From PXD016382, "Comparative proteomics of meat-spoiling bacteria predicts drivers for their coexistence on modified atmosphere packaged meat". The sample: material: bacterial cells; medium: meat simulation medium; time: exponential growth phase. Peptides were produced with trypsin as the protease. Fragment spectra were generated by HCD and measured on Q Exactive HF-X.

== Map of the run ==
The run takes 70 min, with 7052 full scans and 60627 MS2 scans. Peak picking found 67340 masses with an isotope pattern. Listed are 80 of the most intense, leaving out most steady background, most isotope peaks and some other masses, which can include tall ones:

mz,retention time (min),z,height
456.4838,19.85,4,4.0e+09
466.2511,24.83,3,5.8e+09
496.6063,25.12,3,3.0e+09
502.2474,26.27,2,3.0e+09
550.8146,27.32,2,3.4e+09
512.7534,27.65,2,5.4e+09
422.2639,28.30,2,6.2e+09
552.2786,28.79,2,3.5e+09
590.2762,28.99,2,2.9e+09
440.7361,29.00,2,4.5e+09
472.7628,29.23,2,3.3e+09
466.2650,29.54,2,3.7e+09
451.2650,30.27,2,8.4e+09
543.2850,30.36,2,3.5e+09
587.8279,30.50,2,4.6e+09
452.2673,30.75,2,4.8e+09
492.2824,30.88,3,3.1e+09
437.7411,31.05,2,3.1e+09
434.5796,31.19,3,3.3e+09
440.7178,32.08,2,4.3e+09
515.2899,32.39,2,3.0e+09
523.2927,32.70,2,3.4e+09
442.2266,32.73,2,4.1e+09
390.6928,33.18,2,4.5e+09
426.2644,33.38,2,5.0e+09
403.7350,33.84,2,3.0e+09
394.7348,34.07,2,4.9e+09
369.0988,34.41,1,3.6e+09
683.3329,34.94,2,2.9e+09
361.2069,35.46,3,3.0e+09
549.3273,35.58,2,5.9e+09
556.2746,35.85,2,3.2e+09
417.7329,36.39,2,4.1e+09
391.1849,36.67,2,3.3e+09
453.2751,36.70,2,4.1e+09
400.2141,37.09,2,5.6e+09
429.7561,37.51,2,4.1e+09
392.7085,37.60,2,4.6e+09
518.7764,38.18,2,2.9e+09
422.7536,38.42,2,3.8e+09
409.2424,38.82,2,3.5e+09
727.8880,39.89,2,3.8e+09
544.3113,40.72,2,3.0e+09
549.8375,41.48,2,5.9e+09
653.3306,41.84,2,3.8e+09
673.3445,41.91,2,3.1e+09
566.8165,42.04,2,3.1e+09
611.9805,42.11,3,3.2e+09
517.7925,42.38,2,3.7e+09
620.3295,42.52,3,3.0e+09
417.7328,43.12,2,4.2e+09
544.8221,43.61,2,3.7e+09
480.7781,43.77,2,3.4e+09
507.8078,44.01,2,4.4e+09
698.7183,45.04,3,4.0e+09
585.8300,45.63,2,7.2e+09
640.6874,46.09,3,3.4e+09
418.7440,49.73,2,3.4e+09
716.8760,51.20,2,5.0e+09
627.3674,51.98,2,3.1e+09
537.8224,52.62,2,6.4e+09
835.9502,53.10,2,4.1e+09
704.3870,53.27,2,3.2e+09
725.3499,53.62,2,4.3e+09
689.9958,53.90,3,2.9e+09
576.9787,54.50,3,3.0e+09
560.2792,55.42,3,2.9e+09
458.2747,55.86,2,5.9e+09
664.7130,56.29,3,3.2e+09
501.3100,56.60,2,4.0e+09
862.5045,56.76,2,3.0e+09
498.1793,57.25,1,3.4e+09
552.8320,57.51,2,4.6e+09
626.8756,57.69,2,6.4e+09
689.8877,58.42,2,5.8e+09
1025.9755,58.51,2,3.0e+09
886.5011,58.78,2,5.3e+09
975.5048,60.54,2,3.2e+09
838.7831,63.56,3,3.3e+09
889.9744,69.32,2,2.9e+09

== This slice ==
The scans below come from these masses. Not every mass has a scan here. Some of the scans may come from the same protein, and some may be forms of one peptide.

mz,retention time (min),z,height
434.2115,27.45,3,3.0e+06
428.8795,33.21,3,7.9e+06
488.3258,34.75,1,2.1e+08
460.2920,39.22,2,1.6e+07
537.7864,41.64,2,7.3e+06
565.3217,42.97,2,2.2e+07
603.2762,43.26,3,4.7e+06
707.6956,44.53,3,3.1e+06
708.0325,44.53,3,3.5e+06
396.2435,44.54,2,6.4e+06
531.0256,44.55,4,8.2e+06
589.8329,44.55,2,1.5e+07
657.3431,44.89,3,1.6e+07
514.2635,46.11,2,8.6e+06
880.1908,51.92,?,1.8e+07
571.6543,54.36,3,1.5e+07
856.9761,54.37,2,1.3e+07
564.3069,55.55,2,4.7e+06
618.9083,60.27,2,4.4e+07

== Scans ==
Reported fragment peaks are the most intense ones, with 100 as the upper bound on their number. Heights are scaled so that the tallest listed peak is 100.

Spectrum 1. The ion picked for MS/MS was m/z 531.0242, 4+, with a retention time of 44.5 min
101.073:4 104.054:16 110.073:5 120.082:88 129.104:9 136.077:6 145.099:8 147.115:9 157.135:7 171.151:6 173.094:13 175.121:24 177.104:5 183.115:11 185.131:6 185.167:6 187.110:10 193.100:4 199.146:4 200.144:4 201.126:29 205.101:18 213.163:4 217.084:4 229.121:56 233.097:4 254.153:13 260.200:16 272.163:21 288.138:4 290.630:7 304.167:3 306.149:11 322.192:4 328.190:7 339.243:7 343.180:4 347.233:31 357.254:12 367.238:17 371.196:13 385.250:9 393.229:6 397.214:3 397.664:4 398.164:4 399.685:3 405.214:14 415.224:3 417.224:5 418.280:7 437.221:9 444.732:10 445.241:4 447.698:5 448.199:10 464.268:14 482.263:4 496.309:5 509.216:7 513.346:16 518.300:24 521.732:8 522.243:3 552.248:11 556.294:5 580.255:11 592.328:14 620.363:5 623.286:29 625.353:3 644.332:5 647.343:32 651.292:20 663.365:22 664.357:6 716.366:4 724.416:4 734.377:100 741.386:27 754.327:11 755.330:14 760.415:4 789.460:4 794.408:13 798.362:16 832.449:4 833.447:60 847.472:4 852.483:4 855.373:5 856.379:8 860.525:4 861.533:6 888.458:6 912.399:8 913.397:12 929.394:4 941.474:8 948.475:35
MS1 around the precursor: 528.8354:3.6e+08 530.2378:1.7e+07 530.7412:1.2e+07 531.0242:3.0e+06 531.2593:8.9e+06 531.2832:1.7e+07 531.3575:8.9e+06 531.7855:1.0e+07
Leading candidate: IAHINASSSEMQQVEHALR (90%)
Ion assignments:
175.121: y1
104.054: immonium M
371.196: y9^3+
794.408: b8
157.135: a2
185.131: b2
620.363: b6
110.073: immonium H
556.294: y9^2+
496.309: y4
724.416: y6
101.073: immonium Q
852.483: y7
322.192: b3
482.263: y8-NH3^2+
625.353: y5
304.167: y5-H2O^2+
Likely also present: LDVSELTER (2+, m/z 531.29): b2 229.121, b3 328.190, y3 405.214, b4 415.224, y4 518.300, y5 647.343, y6 734.377, y7 833.447, y8 948.475

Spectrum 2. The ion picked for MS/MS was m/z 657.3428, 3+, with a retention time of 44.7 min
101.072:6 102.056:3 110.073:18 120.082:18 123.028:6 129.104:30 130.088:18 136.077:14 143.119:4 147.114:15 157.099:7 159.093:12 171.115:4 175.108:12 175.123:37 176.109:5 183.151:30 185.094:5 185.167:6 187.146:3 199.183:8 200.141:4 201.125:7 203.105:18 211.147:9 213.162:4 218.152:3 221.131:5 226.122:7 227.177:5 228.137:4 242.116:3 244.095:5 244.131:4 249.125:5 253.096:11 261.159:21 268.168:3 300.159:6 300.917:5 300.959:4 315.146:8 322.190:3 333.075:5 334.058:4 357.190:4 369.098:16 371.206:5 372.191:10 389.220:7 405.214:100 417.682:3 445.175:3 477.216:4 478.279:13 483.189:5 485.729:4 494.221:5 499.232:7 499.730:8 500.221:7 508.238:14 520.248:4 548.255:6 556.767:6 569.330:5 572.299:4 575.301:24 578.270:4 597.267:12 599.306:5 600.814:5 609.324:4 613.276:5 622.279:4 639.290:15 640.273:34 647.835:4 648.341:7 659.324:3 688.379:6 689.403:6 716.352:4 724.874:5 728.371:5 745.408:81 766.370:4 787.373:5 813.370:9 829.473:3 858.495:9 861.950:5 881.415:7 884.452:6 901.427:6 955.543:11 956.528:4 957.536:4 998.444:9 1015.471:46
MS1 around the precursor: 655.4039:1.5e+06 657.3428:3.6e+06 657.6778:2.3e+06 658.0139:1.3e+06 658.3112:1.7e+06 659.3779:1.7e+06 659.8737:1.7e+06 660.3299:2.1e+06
Leading candidate: TTGYVHGANNPIGIWQNK (99%)
Ion assignments:
745.408: y6
1015.471: b10
183.151: int. PI-CO
129.104: y1-H2O
575.301: y4
261.159: y2
203.105: b2
130.088: y1-NH3
110.073: immonium H
147.114: y1
136.077: immonium Y
508.238: b10^2+
478.279: y8^2+
159.093: immonium W
175.108: a2
955.543: y8
372.191: y3-NH3
998.444: b10-NH3
211.147: int. PI
858.495: y7
315.146: int. WQ
499.730: b10-NH3^2+
389.220: y3
499.232: b10-H2O^2+
884.452: y16^2+
901.427: b9
688.379: y5
101.072: immonium Q
556.767: b11^2+
548.255: b11-NH3^2+
787.373: b8
371.206: y3-H2O
724.874: y13^2+
185.094: b2-H2O
143.119: int. IG-CO
716.352: b7
244.131: y2-NH3
647.835: y12-NH3^2+
171.115: int. IG
268.168: int. PIG
659.324: b6
242.116: b3-H2O

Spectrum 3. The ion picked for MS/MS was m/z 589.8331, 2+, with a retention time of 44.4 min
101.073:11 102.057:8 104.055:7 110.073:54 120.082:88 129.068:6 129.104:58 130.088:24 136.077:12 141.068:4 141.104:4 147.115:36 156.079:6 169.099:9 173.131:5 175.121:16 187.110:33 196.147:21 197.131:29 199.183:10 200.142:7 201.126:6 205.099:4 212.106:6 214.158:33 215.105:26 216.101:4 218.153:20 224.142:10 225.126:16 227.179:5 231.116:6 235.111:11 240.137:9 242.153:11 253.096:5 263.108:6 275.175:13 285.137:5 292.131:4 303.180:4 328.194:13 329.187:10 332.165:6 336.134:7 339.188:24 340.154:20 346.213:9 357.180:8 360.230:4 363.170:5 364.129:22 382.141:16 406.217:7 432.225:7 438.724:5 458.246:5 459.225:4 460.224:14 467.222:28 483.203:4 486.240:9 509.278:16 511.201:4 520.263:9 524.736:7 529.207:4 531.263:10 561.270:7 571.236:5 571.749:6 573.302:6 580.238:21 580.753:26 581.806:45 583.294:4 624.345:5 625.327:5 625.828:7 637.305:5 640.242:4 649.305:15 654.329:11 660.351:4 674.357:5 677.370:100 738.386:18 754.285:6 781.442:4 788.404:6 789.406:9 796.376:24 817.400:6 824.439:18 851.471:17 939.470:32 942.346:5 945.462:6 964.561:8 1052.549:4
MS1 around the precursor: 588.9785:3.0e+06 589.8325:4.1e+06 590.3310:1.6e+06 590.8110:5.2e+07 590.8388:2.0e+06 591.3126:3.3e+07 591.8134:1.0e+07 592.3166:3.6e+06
Leading candidate: DVILNTYNVK (90%)
Ion assignments:
129.104: y1-H2O
147.115: y1
187.110: a2
215.105: b2
130.088: y1-NH3
738.386: y6
851.471: y7
328.194: b3
136.077: immonium Y
964.561: y8
624.345: y5
360.230: y3
Likely also present: QLDFPAYQAK (2+, m/z 590.81): y2 218.153, b2 242.153, y3 346.213, b3 357.180, y4 509.278, y6 677.370, y7 824.439, y8 939.470, y9 1052.549

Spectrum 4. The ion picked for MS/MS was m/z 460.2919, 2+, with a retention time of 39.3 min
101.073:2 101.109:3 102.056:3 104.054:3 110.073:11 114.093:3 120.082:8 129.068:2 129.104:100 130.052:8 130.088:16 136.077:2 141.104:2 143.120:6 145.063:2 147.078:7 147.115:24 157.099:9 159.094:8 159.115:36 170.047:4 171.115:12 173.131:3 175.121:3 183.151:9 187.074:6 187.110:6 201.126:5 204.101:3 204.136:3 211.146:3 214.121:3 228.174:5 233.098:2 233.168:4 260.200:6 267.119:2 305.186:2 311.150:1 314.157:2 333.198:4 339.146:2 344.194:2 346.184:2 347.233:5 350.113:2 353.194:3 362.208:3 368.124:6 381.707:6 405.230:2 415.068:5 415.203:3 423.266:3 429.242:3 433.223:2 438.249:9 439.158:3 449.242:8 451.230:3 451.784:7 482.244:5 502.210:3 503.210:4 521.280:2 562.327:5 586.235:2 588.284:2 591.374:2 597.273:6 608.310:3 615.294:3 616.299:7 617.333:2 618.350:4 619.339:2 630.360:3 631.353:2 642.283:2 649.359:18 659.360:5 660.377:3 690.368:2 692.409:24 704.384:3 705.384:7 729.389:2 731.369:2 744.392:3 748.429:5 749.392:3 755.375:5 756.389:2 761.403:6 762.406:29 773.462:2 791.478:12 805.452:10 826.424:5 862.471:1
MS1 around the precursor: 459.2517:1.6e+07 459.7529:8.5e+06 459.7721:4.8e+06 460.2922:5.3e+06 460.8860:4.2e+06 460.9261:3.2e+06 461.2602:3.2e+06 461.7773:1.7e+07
Leading candidate: KVTMLSLK (50%) or other (50%)
Ion assignments:
129.104: y1-H2O
147.115: y1
692.409: y6
130.088: y1-NH3
791.478: y7
260.200: y2
228.174: b2
347.233: y3
211.146: b2-NH3
104.054: immonium M
101.109: a1
660.377: b6
773.462: b7
Likely also present: LGVSLSGTGK (2+, m/z 459.77): b2 171.115, y2 204.136, y3 305.186, y4 362.208, y5 449.242, y6 562.327, y7 649.359, y8 748.429, y9 805.452

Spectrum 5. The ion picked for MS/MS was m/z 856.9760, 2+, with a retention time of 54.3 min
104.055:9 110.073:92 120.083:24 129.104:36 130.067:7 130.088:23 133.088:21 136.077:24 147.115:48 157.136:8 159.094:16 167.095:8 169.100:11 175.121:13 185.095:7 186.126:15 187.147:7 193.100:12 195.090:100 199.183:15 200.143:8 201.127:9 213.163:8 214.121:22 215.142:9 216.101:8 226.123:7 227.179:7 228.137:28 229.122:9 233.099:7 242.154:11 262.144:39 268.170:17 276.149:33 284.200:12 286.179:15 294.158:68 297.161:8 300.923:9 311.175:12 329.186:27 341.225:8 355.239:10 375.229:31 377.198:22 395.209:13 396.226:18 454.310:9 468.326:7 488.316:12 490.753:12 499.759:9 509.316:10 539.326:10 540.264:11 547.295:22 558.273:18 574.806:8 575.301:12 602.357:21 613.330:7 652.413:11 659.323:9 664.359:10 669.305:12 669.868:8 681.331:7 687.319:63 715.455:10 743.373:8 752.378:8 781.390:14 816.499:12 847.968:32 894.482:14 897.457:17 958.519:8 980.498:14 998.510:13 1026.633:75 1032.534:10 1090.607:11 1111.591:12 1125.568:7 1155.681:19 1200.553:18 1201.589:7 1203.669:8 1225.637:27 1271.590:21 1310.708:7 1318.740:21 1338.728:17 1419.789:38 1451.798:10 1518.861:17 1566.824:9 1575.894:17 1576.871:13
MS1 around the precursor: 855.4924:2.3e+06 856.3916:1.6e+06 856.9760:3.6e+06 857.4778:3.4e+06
Leading candidate: HGVTYEPLTLNILDK (99%)
Ion assignments:
195.090: b2
110.073: immonium H
1026.633: y9
294.158: b3
687.319: b6
147.115: y1
262.144: y2
1419.789: y12
129.104: y1-H2O
276.149: b3-H2O
847.968: p-H2O^2+
375.229: y3
228.137: int. LN
329.186: int. TLN
1225.637: b11
136.077: immonium Y
130.088: y1-NH3
377.198: b4-H2O
547.295: b10-H2O^2+
602.357: y5
1318.740: y11
1155.681: y10
558.273: b5
1338.728: b12
897.457: b8
1575.894: y14
1518.861: y13
199.183: int. IL-CO
980.498: b9-H2O
998.510: b9
395.209: b4
816.499: y7
311.175: int. TLN-H2O
488.316: y4
490.753: b9-H2O^2+
1111.591: b10
669.305: b6-H2O
540.264: b5-H2O
652.413: int. PLTLNI
715.455: y6
1451.798: b13
539.326: int. PLTLN
1566.824: b14
659.323: a6
215.142: int. LT
229.122: int. LD
499.759: b9^2+
201.127: int. VT
454.310: int. LNIL
200.143: int. LN-CO
167.095: a2
669.868: b12^2+
341.225: int. LNI
227.179: int. IL
613.330: b11^2+
187.147: int. LT-CO

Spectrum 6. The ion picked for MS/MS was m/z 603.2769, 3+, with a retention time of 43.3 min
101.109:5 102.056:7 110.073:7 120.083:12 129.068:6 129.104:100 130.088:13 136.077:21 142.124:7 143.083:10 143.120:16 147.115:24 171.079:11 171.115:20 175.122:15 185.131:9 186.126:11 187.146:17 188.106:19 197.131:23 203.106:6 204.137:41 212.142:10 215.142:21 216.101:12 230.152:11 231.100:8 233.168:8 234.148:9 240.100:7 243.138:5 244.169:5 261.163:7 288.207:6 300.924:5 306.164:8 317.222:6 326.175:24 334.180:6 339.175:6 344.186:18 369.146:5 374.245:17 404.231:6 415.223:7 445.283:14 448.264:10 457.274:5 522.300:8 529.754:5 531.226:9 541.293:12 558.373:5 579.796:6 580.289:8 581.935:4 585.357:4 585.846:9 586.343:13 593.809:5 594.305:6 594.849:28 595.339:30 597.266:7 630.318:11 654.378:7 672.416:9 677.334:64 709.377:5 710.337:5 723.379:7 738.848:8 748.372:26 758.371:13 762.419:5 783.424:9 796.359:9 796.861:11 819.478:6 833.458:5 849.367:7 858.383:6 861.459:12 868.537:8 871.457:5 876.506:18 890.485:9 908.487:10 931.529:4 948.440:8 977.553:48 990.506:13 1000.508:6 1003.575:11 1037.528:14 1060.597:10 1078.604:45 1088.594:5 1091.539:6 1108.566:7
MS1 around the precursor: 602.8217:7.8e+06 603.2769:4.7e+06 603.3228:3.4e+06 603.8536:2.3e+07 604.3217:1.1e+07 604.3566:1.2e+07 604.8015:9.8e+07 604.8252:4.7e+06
Leading candidate: unidentified

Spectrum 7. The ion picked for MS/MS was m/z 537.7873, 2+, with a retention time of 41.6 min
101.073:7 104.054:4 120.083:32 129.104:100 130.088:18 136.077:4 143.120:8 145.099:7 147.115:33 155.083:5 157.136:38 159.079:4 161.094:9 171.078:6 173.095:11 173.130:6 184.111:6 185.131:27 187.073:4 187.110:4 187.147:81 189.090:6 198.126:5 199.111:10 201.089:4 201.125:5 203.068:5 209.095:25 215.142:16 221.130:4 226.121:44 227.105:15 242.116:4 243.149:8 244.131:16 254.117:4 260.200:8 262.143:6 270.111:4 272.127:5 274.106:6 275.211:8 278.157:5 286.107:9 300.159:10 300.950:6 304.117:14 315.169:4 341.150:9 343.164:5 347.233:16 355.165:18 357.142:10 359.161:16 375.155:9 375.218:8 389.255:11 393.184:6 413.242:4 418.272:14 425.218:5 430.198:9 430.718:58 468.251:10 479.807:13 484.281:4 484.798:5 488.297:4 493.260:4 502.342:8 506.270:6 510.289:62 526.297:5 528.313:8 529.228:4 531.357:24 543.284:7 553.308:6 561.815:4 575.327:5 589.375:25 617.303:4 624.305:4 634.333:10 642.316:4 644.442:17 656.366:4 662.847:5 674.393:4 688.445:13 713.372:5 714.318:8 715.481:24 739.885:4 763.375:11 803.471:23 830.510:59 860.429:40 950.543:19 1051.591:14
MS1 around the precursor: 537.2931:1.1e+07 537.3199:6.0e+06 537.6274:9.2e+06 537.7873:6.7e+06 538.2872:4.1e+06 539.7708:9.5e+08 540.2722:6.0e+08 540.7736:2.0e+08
Leading candidate: TLPEQIMDK (99%)
Ion assignments:
129.104: y1-H2O
187.147: a2
430.718: y7^2+
860.429: y7
147.115: y1
355.165: int. PEQ
130.088: y1-NH3
215.142: b2
244.131: y2-H2O
763.375: y6
468.251: int. LPEQ
634.333: y5
714.318: int. PEQIMD
101.073: immonium Q
506.270: y4
262.143: y2
393.184: y3
104.054: immonium M
617.303: y5-NH3

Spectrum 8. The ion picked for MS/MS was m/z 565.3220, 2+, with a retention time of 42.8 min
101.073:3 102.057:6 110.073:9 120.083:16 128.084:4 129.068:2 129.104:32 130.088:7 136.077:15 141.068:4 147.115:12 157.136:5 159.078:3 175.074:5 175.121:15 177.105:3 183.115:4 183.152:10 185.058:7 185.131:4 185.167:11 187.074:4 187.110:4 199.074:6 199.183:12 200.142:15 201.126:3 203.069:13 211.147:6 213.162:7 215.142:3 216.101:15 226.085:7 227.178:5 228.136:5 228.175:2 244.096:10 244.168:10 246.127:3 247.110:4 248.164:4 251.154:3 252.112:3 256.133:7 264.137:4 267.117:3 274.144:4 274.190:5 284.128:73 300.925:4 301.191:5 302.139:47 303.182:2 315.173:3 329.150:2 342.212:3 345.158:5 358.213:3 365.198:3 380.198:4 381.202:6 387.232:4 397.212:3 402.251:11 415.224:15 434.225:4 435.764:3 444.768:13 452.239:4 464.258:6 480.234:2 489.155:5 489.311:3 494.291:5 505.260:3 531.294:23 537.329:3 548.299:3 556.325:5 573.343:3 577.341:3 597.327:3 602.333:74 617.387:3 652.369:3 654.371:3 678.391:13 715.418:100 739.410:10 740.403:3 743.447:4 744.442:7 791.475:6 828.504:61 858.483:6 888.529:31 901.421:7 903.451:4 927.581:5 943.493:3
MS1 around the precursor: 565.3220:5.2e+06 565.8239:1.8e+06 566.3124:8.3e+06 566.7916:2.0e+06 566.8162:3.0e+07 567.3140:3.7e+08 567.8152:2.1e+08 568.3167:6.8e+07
Leading candidate: DSVILAEQVR (99%)
Ion assignments:
715.418: y6
602.333: y5
284.128: b3-H2O
828.504: y7
302.139: b3
531.294: y4
175.121: y1
200.142: int. QV-CO
415.224: b4
203.069: b2
199.183: int. IL-CO
402.251: y3
185.167: int. VI-CO
185.058: b2-H2O
213.162: int. VI
102.057: immonium E
175.074: a2
274.190: y2
228.136: int. QV
927.581: y8
227.178: int. IL
157.136: int. LA-CO
185.131: int. LA
387.232: a4
187.110: int. SV
274.144: a3
397.212: b4-H2O
101.073: immonium Q
358.213: y6^2+
329.150: int. AEQ

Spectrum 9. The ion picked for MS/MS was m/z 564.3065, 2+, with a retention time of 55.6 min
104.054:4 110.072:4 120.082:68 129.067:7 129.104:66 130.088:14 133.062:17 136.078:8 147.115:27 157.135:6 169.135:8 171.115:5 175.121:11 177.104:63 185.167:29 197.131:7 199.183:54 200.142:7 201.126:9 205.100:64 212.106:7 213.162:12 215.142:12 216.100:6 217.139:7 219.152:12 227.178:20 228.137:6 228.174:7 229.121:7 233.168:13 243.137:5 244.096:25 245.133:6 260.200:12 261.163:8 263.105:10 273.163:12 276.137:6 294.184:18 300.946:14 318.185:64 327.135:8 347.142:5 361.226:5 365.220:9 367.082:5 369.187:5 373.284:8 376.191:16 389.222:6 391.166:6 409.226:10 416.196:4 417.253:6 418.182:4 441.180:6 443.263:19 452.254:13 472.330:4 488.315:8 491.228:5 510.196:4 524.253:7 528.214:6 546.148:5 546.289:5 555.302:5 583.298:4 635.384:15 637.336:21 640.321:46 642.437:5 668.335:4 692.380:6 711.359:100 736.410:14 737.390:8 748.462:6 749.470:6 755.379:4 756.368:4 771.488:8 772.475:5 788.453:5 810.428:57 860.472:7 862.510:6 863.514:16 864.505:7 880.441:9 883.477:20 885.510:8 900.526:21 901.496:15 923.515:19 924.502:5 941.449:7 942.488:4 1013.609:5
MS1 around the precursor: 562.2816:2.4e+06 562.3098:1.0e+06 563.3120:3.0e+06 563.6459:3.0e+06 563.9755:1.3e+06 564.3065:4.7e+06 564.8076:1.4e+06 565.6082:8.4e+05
Leading candidate: unidentified

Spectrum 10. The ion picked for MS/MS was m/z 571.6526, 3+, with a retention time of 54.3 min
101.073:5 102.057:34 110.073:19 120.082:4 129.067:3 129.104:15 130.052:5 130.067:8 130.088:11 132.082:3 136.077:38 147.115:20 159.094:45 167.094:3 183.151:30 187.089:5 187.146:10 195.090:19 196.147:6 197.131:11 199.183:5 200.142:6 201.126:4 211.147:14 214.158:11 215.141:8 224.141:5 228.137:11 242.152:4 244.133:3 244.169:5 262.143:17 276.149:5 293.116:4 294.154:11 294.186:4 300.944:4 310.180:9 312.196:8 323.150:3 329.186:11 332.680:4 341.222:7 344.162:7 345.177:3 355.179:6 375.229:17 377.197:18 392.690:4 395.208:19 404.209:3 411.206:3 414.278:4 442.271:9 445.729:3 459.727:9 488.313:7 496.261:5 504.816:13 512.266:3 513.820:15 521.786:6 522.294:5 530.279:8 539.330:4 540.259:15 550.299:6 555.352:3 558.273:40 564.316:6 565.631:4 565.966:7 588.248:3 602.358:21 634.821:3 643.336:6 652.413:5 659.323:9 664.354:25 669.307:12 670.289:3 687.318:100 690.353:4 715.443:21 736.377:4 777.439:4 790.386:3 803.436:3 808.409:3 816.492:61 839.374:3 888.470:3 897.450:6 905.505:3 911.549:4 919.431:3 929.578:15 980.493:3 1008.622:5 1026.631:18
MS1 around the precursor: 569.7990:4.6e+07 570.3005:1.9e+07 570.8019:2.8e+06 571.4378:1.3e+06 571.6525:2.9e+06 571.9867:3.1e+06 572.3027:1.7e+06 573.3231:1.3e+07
The same neutral mass as scan 5, at another charge and at about the same time. The peaks in common include that scan's y1, y2, y3, y4, y5, y6, y7 and y9.
Leading candidate: HGVTYEPLTLNILDK (99%)
Ion assignments:
687.318: b6
816.492: y7
558.273: b5
136.077: immonium Y
102.057: immonium E
183.151: int. PL-CO
602.358: y5
715.443: y6
147.115: y1
395.208: b4
195.090: b2
110.073: immonium H
1026.631: y9
377.197: b4-H2O
375.229: y3
262.143: y2
129.104: y1-H2O
513.820: y9^2+
540.259: b5-H2O
929.578: y8
211.147: int. PL
504.816: y9-H2O^2+
669.307: b6-H2O
329.186: int. TLN
228.137: int. LN
130.088: y1-NH3
197.131: int. LT-H2O
187.146: int. LT-CO
442.271: int. LTLN
659.323: a6
215.141: int. LT
530.279: a5
312.196: int. PLT
488.313: y4
344.162: b6^2+
341.222: int. LNI
200.142: int. LN-CO
897.450: b8
1008.622: y9-H2O
276.149: b3-H2O
652.413: int. PLTLNI
201.126: int. VT
294.186: int. PLT-H2O
293.116: int. YE
392.690: b7^2+
244.133: y2-H2O
980.493: b9-H2O
167.094: a2

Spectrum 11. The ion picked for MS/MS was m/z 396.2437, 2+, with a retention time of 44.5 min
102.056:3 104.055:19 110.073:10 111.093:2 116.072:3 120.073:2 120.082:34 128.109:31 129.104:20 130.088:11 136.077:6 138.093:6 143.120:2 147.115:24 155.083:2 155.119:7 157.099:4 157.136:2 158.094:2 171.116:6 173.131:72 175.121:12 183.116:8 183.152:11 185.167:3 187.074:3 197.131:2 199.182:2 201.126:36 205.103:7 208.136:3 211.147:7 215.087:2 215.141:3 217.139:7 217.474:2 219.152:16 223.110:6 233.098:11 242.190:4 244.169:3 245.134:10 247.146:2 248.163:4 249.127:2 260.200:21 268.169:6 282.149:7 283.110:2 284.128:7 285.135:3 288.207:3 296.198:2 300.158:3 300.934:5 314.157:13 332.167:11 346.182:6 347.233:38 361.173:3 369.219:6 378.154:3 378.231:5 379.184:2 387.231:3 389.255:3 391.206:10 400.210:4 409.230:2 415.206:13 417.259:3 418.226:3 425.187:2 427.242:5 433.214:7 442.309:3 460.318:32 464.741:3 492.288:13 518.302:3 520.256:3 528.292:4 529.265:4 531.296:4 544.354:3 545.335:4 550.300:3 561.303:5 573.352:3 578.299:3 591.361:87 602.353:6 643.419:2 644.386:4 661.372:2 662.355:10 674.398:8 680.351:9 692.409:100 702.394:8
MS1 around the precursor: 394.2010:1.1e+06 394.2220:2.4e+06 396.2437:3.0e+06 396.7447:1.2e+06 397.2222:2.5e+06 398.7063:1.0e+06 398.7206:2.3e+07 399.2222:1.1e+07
Leading candidate: VTMLSLK (99%)
Ion assignments:
692.409: y6
591.361: y5
173.131: a2
347.233: y3
201.126: b2
460.318: y4
147.115: y1
260.200: y2
129.104: y1-H2O
104.055: immonium M
314.157: b3-H2O
233.098: int. TM
130.088: y1-NH3
332.167: b3
245.134: int. ML
183.116: b2-H2O
674.398: y6-H2O
217.139: int. ML-CO
205.103: int. TM-CO
433.214: int. TMLS
346.182: int. TML
427.242: b4-H2O
242.190: y2-H2O
442.309: y4-H2O
573.352: y5-H2O
215.087: int. TM-H2O

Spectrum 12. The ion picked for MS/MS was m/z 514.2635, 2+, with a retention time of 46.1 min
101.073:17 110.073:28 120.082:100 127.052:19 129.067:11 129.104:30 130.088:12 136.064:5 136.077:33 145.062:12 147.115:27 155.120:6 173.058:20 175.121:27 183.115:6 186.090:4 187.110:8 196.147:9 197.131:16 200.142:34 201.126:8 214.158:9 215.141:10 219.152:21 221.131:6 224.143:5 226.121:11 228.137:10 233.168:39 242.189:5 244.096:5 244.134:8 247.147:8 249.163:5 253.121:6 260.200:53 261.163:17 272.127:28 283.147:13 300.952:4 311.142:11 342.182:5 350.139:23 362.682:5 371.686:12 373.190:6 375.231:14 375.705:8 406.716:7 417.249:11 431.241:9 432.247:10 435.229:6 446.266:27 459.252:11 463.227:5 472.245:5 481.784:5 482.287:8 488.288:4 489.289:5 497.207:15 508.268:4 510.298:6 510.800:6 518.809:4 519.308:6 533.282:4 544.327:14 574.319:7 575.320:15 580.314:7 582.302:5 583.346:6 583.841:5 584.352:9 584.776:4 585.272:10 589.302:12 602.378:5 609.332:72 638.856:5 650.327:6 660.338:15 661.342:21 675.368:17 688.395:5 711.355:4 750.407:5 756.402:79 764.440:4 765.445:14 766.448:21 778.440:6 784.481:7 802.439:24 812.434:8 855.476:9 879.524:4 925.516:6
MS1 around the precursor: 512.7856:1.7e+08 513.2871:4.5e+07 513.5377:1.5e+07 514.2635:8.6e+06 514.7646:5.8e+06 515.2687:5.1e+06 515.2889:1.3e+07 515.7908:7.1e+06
Leading candidate: GDVFYADLK (99%)
Ion assignments:
120.082: immonium F
756.402: y6
609.332: y5
260.200: y2
136.077: immonium Y
129.104: y1-H2O
272.127: b3
147.115: y1
446.266: y4
350.139: int. YAD
173.058: b2
497.207: int. FYAD
375.231: y3
130.088: y1-NH3
145.062: a2
855.476: y7
244.134: a3
242.189: y2-H2O
463.227: int. YADL
Likely also present: QIIQDMHMLAQGR (3+, m/z 514.27): y1 175.121, y4 431.241, y5 544.327, y6 675.368, y7 812.434

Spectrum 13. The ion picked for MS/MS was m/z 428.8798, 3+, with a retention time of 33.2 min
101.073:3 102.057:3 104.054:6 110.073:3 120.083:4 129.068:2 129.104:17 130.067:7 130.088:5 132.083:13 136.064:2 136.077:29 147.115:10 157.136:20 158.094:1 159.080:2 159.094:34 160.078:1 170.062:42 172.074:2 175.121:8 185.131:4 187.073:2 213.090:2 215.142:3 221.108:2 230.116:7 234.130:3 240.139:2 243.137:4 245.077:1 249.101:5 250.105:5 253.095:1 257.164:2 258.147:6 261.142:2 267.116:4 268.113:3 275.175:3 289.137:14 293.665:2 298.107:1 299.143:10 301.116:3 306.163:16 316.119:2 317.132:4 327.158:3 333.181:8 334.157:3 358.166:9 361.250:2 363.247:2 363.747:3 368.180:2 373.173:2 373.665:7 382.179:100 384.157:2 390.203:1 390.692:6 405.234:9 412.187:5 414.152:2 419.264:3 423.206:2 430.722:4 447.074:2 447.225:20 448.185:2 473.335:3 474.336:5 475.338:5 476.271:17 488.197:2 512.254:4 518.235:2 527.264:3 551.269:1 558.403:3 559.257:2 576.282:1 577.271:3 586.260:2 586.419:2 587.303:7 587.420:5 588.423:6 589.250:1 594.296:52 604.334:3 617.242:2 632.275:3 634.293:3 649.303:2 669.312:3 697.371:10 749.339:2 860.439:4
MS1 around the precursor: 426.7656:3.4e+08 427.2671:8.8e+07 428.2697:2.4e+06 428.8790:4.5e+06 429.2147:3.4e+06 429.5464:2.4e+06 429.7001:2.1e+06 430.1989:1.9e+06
Leading candidate: MKEEYQAVMR (99%)
Ion assignments:
136.077: immonium Y
476.271: y4
306.163: y2
289.137: y2-NH3
405.234: y3
175.121: y1
587.303: y5-NH3
104.054: immonium M
102.057: immonium E
604.334: y5
101.073: immonium Q
423.206: p-NH3^3+
518.235: b4
158.094: y1-NH3

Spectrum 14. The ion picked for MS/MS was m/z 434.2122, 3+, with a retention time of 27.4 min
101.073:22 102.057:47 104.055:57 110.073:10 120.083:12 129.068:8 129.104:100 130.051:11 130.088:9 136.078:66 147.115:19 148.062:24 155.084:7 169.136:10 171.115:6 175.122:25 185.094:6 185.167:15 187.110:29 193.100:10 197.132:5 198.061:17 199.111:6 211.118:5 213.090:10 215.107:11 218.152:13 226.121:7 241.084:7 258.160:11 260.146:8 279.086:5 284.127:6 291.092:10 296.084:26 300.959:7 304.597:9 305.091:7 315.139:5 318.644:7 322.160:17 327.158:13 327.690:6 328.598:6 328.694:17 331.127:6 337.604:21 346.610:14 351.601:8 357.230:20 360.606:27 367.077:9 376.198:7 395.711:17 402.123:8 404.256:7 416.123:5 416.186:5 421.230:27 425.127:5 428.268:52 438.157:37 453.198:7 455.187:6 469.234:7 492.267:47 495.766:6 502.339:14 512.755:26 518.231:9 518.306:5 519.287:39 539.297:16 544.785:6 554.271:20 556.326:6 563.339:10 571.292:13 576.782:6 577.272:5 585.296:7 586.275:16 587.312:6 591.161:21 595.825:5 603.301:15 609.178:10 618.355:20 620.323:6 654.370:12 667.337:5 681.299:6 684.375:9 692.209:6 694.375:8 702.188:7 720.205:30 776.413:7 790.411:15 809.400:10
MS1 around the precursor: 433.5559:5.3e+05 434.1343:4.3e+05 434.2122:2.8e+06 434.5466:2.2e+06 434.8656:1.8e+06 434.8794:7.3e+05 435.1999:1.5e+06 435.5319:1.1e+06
Against scan 13, the neutral mass is about 16.00 Da heavier. Shared peaks include that scan's b4 and y1. Shifted by that mass: scan 13's y2 to 322.160, y3 to 421.230, y4 to 492.267, y5 to 620.323.
Leading candidate: MKEEYQAVM(ox)R (99%)
Ion assignments:
136.078: immonium Y
104.055: immonium M
428.268: y4-CH4SO
492.267: y4
102.057: immonium E
421.230: y3
175.122: y1
101.073: immonium Q
357.230: y3-CH4SO
322.160: y2
603.301: y5-NH3
258.160: y2-CH4SO
518.231: b4
260.146: b2
585.296: y9^2+
576.782: y9-NH3^2+
556.326: y5-CH4SO
681.299: b5
620.323: y5
211.118: y3^2+
Likely also present: ANKQELVDSVAK (3+, m/z 434.58): y1 147.115, y2 218.152, y4 404.256, y5 519.287, b5 571.292, y6 618.355, b6 684.375

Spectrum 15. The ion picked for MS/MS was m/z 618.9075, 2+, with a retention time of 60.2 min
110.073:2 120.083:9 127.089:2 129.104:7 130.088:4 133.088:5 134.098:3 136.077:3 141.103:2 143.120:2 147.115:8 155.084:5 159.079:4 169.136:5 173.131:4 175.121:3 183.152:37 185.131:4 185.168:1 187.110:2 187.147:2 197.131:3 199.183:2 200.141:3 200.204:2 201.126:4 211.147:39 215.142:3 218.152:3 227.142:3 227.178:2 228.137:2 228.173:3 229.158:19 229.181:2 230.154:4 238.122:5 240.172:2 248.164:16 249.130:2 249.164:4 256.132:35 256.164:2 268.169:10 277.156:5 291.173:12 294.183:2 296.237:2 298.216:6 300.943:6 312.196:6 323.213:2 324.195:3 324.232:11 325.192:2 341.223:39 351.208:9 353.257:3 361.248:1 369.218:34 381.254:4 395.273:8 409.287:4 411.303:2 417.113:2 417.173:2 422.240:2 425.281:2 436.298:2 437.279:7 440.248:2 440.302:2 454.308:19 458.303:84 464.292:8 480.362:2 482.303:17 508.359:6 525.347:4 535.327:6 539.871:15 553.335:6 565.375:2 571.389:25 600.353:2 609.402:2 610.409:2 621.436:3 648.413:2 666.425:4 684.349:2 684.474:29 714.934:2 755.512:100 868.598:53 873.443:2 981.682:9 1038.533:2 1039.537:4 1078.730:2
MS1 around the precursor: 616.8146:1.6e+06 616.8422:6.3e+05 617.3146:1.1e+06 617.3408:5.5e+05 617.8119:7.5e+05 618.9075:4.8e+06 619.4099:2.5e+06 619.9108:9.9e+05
Leading candidate: TGPLIAILPITK (99%)
Ion assignments:
755.512: y7
458.303: y4
868.598: y8
211.147: int. PL
341.223: a4
183.152: int. PL-CO
256.132: b3
369.218: b4
684.474: y6
571.389: y5
454.308: a5
482.303: b5
248.164: y2
539.871: y10^2+
324.232: int. PLI
268.169: int. GPL
351.208: b4-H2O
981.682: y9
464.292: b5-H2O
395.273: int. PLIA
147.115: y1
129.104: y1-H2O
312.196: int. PIT
553.335: b6
508.359: int. PLIAI
535.327: b6-H2O
298.216: int. LIA
155.084: int. GP
238.122: b3-H2O
130.088: y1-NH3
159.079: b2
185.131: int. IA
230.154: y2-H2O
666.425: b7
381.254: int. GPLI
525.347: a6
197.131: int. IT-H2O
215.142: int. IT
227.178: int. LI
228.137: a3
1078.730: y10
187.147: int. IT-CO
425.281: int. LPIT
127.089: int. GP-CO
648.413: b7-H2O
411.303: int. LIAI
199.183: int. LI-CO
294.183: int. PIT-H2O
361.248: y3

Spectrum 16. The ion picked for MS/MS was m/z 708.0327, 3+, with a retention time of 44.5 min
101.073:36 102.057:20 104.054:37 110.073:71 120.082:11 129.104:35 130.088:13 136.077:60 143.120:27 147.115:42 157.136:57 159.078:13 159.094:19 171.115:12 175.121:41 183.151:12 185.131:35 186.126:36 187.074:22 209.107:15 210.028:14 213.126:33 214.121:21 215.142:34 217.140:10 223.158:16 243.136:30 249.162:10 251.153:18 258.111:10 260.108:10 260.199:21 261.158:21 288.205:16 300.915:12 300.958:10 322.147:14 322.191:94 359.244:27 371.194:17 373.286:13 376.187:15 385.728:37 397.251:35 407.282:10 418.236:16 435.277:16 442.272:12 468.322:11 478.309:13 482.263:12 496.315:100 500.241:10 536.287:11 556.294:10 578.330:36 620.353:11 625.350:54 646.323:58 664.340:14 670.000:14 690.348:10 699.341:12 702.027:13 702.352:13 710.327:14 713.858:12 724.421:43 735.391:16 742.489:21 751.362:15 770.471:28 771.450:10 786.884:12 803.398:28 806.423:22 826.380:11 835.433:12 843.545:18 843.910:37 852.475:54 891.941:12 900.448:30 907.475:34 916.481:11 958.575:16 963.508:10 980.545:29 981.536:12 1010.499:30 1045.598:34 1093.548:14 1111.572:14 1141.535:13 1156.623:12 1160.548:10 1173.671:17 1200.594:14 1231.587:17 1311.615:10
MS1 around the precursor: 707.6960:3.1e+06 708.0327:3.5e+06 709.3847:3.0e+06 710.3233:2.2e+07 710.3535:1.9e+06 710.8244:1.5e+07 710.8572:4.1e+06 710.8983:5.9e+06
Leading candidate: IAHINASSSEMQQVEHALR selected as M+1 (99%)
Ion assignments:
322.191: b3
110.073: immonium H
646.323: y17^3+
157.136: a2
625.350: y5
852.475: y7
724.421: y6
175.121: y1
104.054: immonium M
843.910: y15^2+
101.073: immonium Q
185.131: b2
1010.499: b10
900.448: y16^2+
980.545: y8
359.244: y3
102.057: immonium E
435.277: b4
418.236: y7-NH3^2+
288.205: y2
751.362: y13^2+
664.340: y11^2+
1111.572: y9
1093.548: y9-H2O
670.000: y18^3+
702.027: p-NH3^3+
1141.535: b11
699.341: b13^2+
891.941: y16-NH3^2+
482.263: y8-NH3^2+
786.884: y14^2+
620.353: b6
963.508: y8-NH3
407.282: a4
556.294: y9^2+

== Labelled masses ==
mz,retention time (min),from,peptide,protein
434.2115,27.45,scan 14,MKEEYQAVM(ox)R,mRNA interferase (A0AB35FX76)
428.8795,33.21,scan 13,MKEEYQAVMR,mRNA interferase (A0AB35FX76)
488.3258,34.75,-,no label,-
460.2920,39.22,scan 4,KVTMLSLK (uncertain),"Cys-tRNA(Pro)/Cys-tRNA(Cys) deacylase (A0AB35G1B2), if the peptide is right"
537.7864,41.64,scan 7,TLPEQIMDK,Cys-tRNA(Pro)/Cys-tRNA(Cys) deacylase (A0AB35G1B2)
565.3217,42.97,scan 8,DSVILAEQVR,mRNA interferase (A0AB35FX76)
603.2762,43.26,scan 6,no label,-
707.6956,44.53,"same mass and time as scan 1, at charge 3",IAHINASSSEMQQVEHALR,mRNA interferase (A0AB35FX76)
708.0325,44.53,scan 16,IAHINASSSEMQQVEHALR selected as M+1,mRNA interferase (A0AB35FX76)
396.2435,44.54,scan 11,VTMLSLK,Cys-tRNA(Pro)/Cys-tRNA(Cys) deacylase (A0AB35G1B2)
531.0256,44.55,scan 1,IAHINASSSEMQQVEHALR,mRNA interferase (A0AB35FX76)
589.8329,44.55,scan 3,DVILNTYNVK,Cys-tRNA(Pro)/Cys-tRNA(Cys) deacylase (A0AB35G1B2)
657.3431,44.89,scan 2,TTGYVHGANNPIGIWQNK,Cys-tRNA(Pro)/Cys-tRNA(Cys) deacylase (A0AB35G1B2)
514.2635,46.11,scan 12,GDVFYADLK,mRNA interferase (A0AB35FX76)
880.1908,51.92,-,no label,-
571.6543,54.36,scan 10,HGVTYEPLTLNILDK,Cys-tRNA(Pro)/Cys-tRNA(Cys) deacylase (A0AB35G1B2)
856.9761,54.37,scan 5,HGVTYEPLTLNILDK,Cys-tRNA(Pro)/Cys-tRNA(Cys) deacylase (A0AB35G1B2)
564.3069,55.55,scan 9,no label,-
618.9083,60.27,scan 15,TGPLIAILPITK,Cys-tRNA(Pro)/Cys-tRNA(Cys) deacylase (A0AB35G1B2)

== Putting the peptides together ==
- Scans 1, 8, 12, 13, 14 and 16: 4 peptides of mRNA interferase (KII88_01520, A0AB35FX76). These scans cover residues 1-19, 77-86 and 97-115 of its 121 residues.
- Scans 2, 3, 5, 7, 10, 11 and 15: 6 peptides of Cys-tRNA(Pro)/Cys-tRNA(Cys) deacylase (KII88_08420, A0AB35G1B2). These scans cover residues 9-32, 38-47, 62-73, 89-95 and 100-117 of its 166 residues. Scan 4 may belong here too.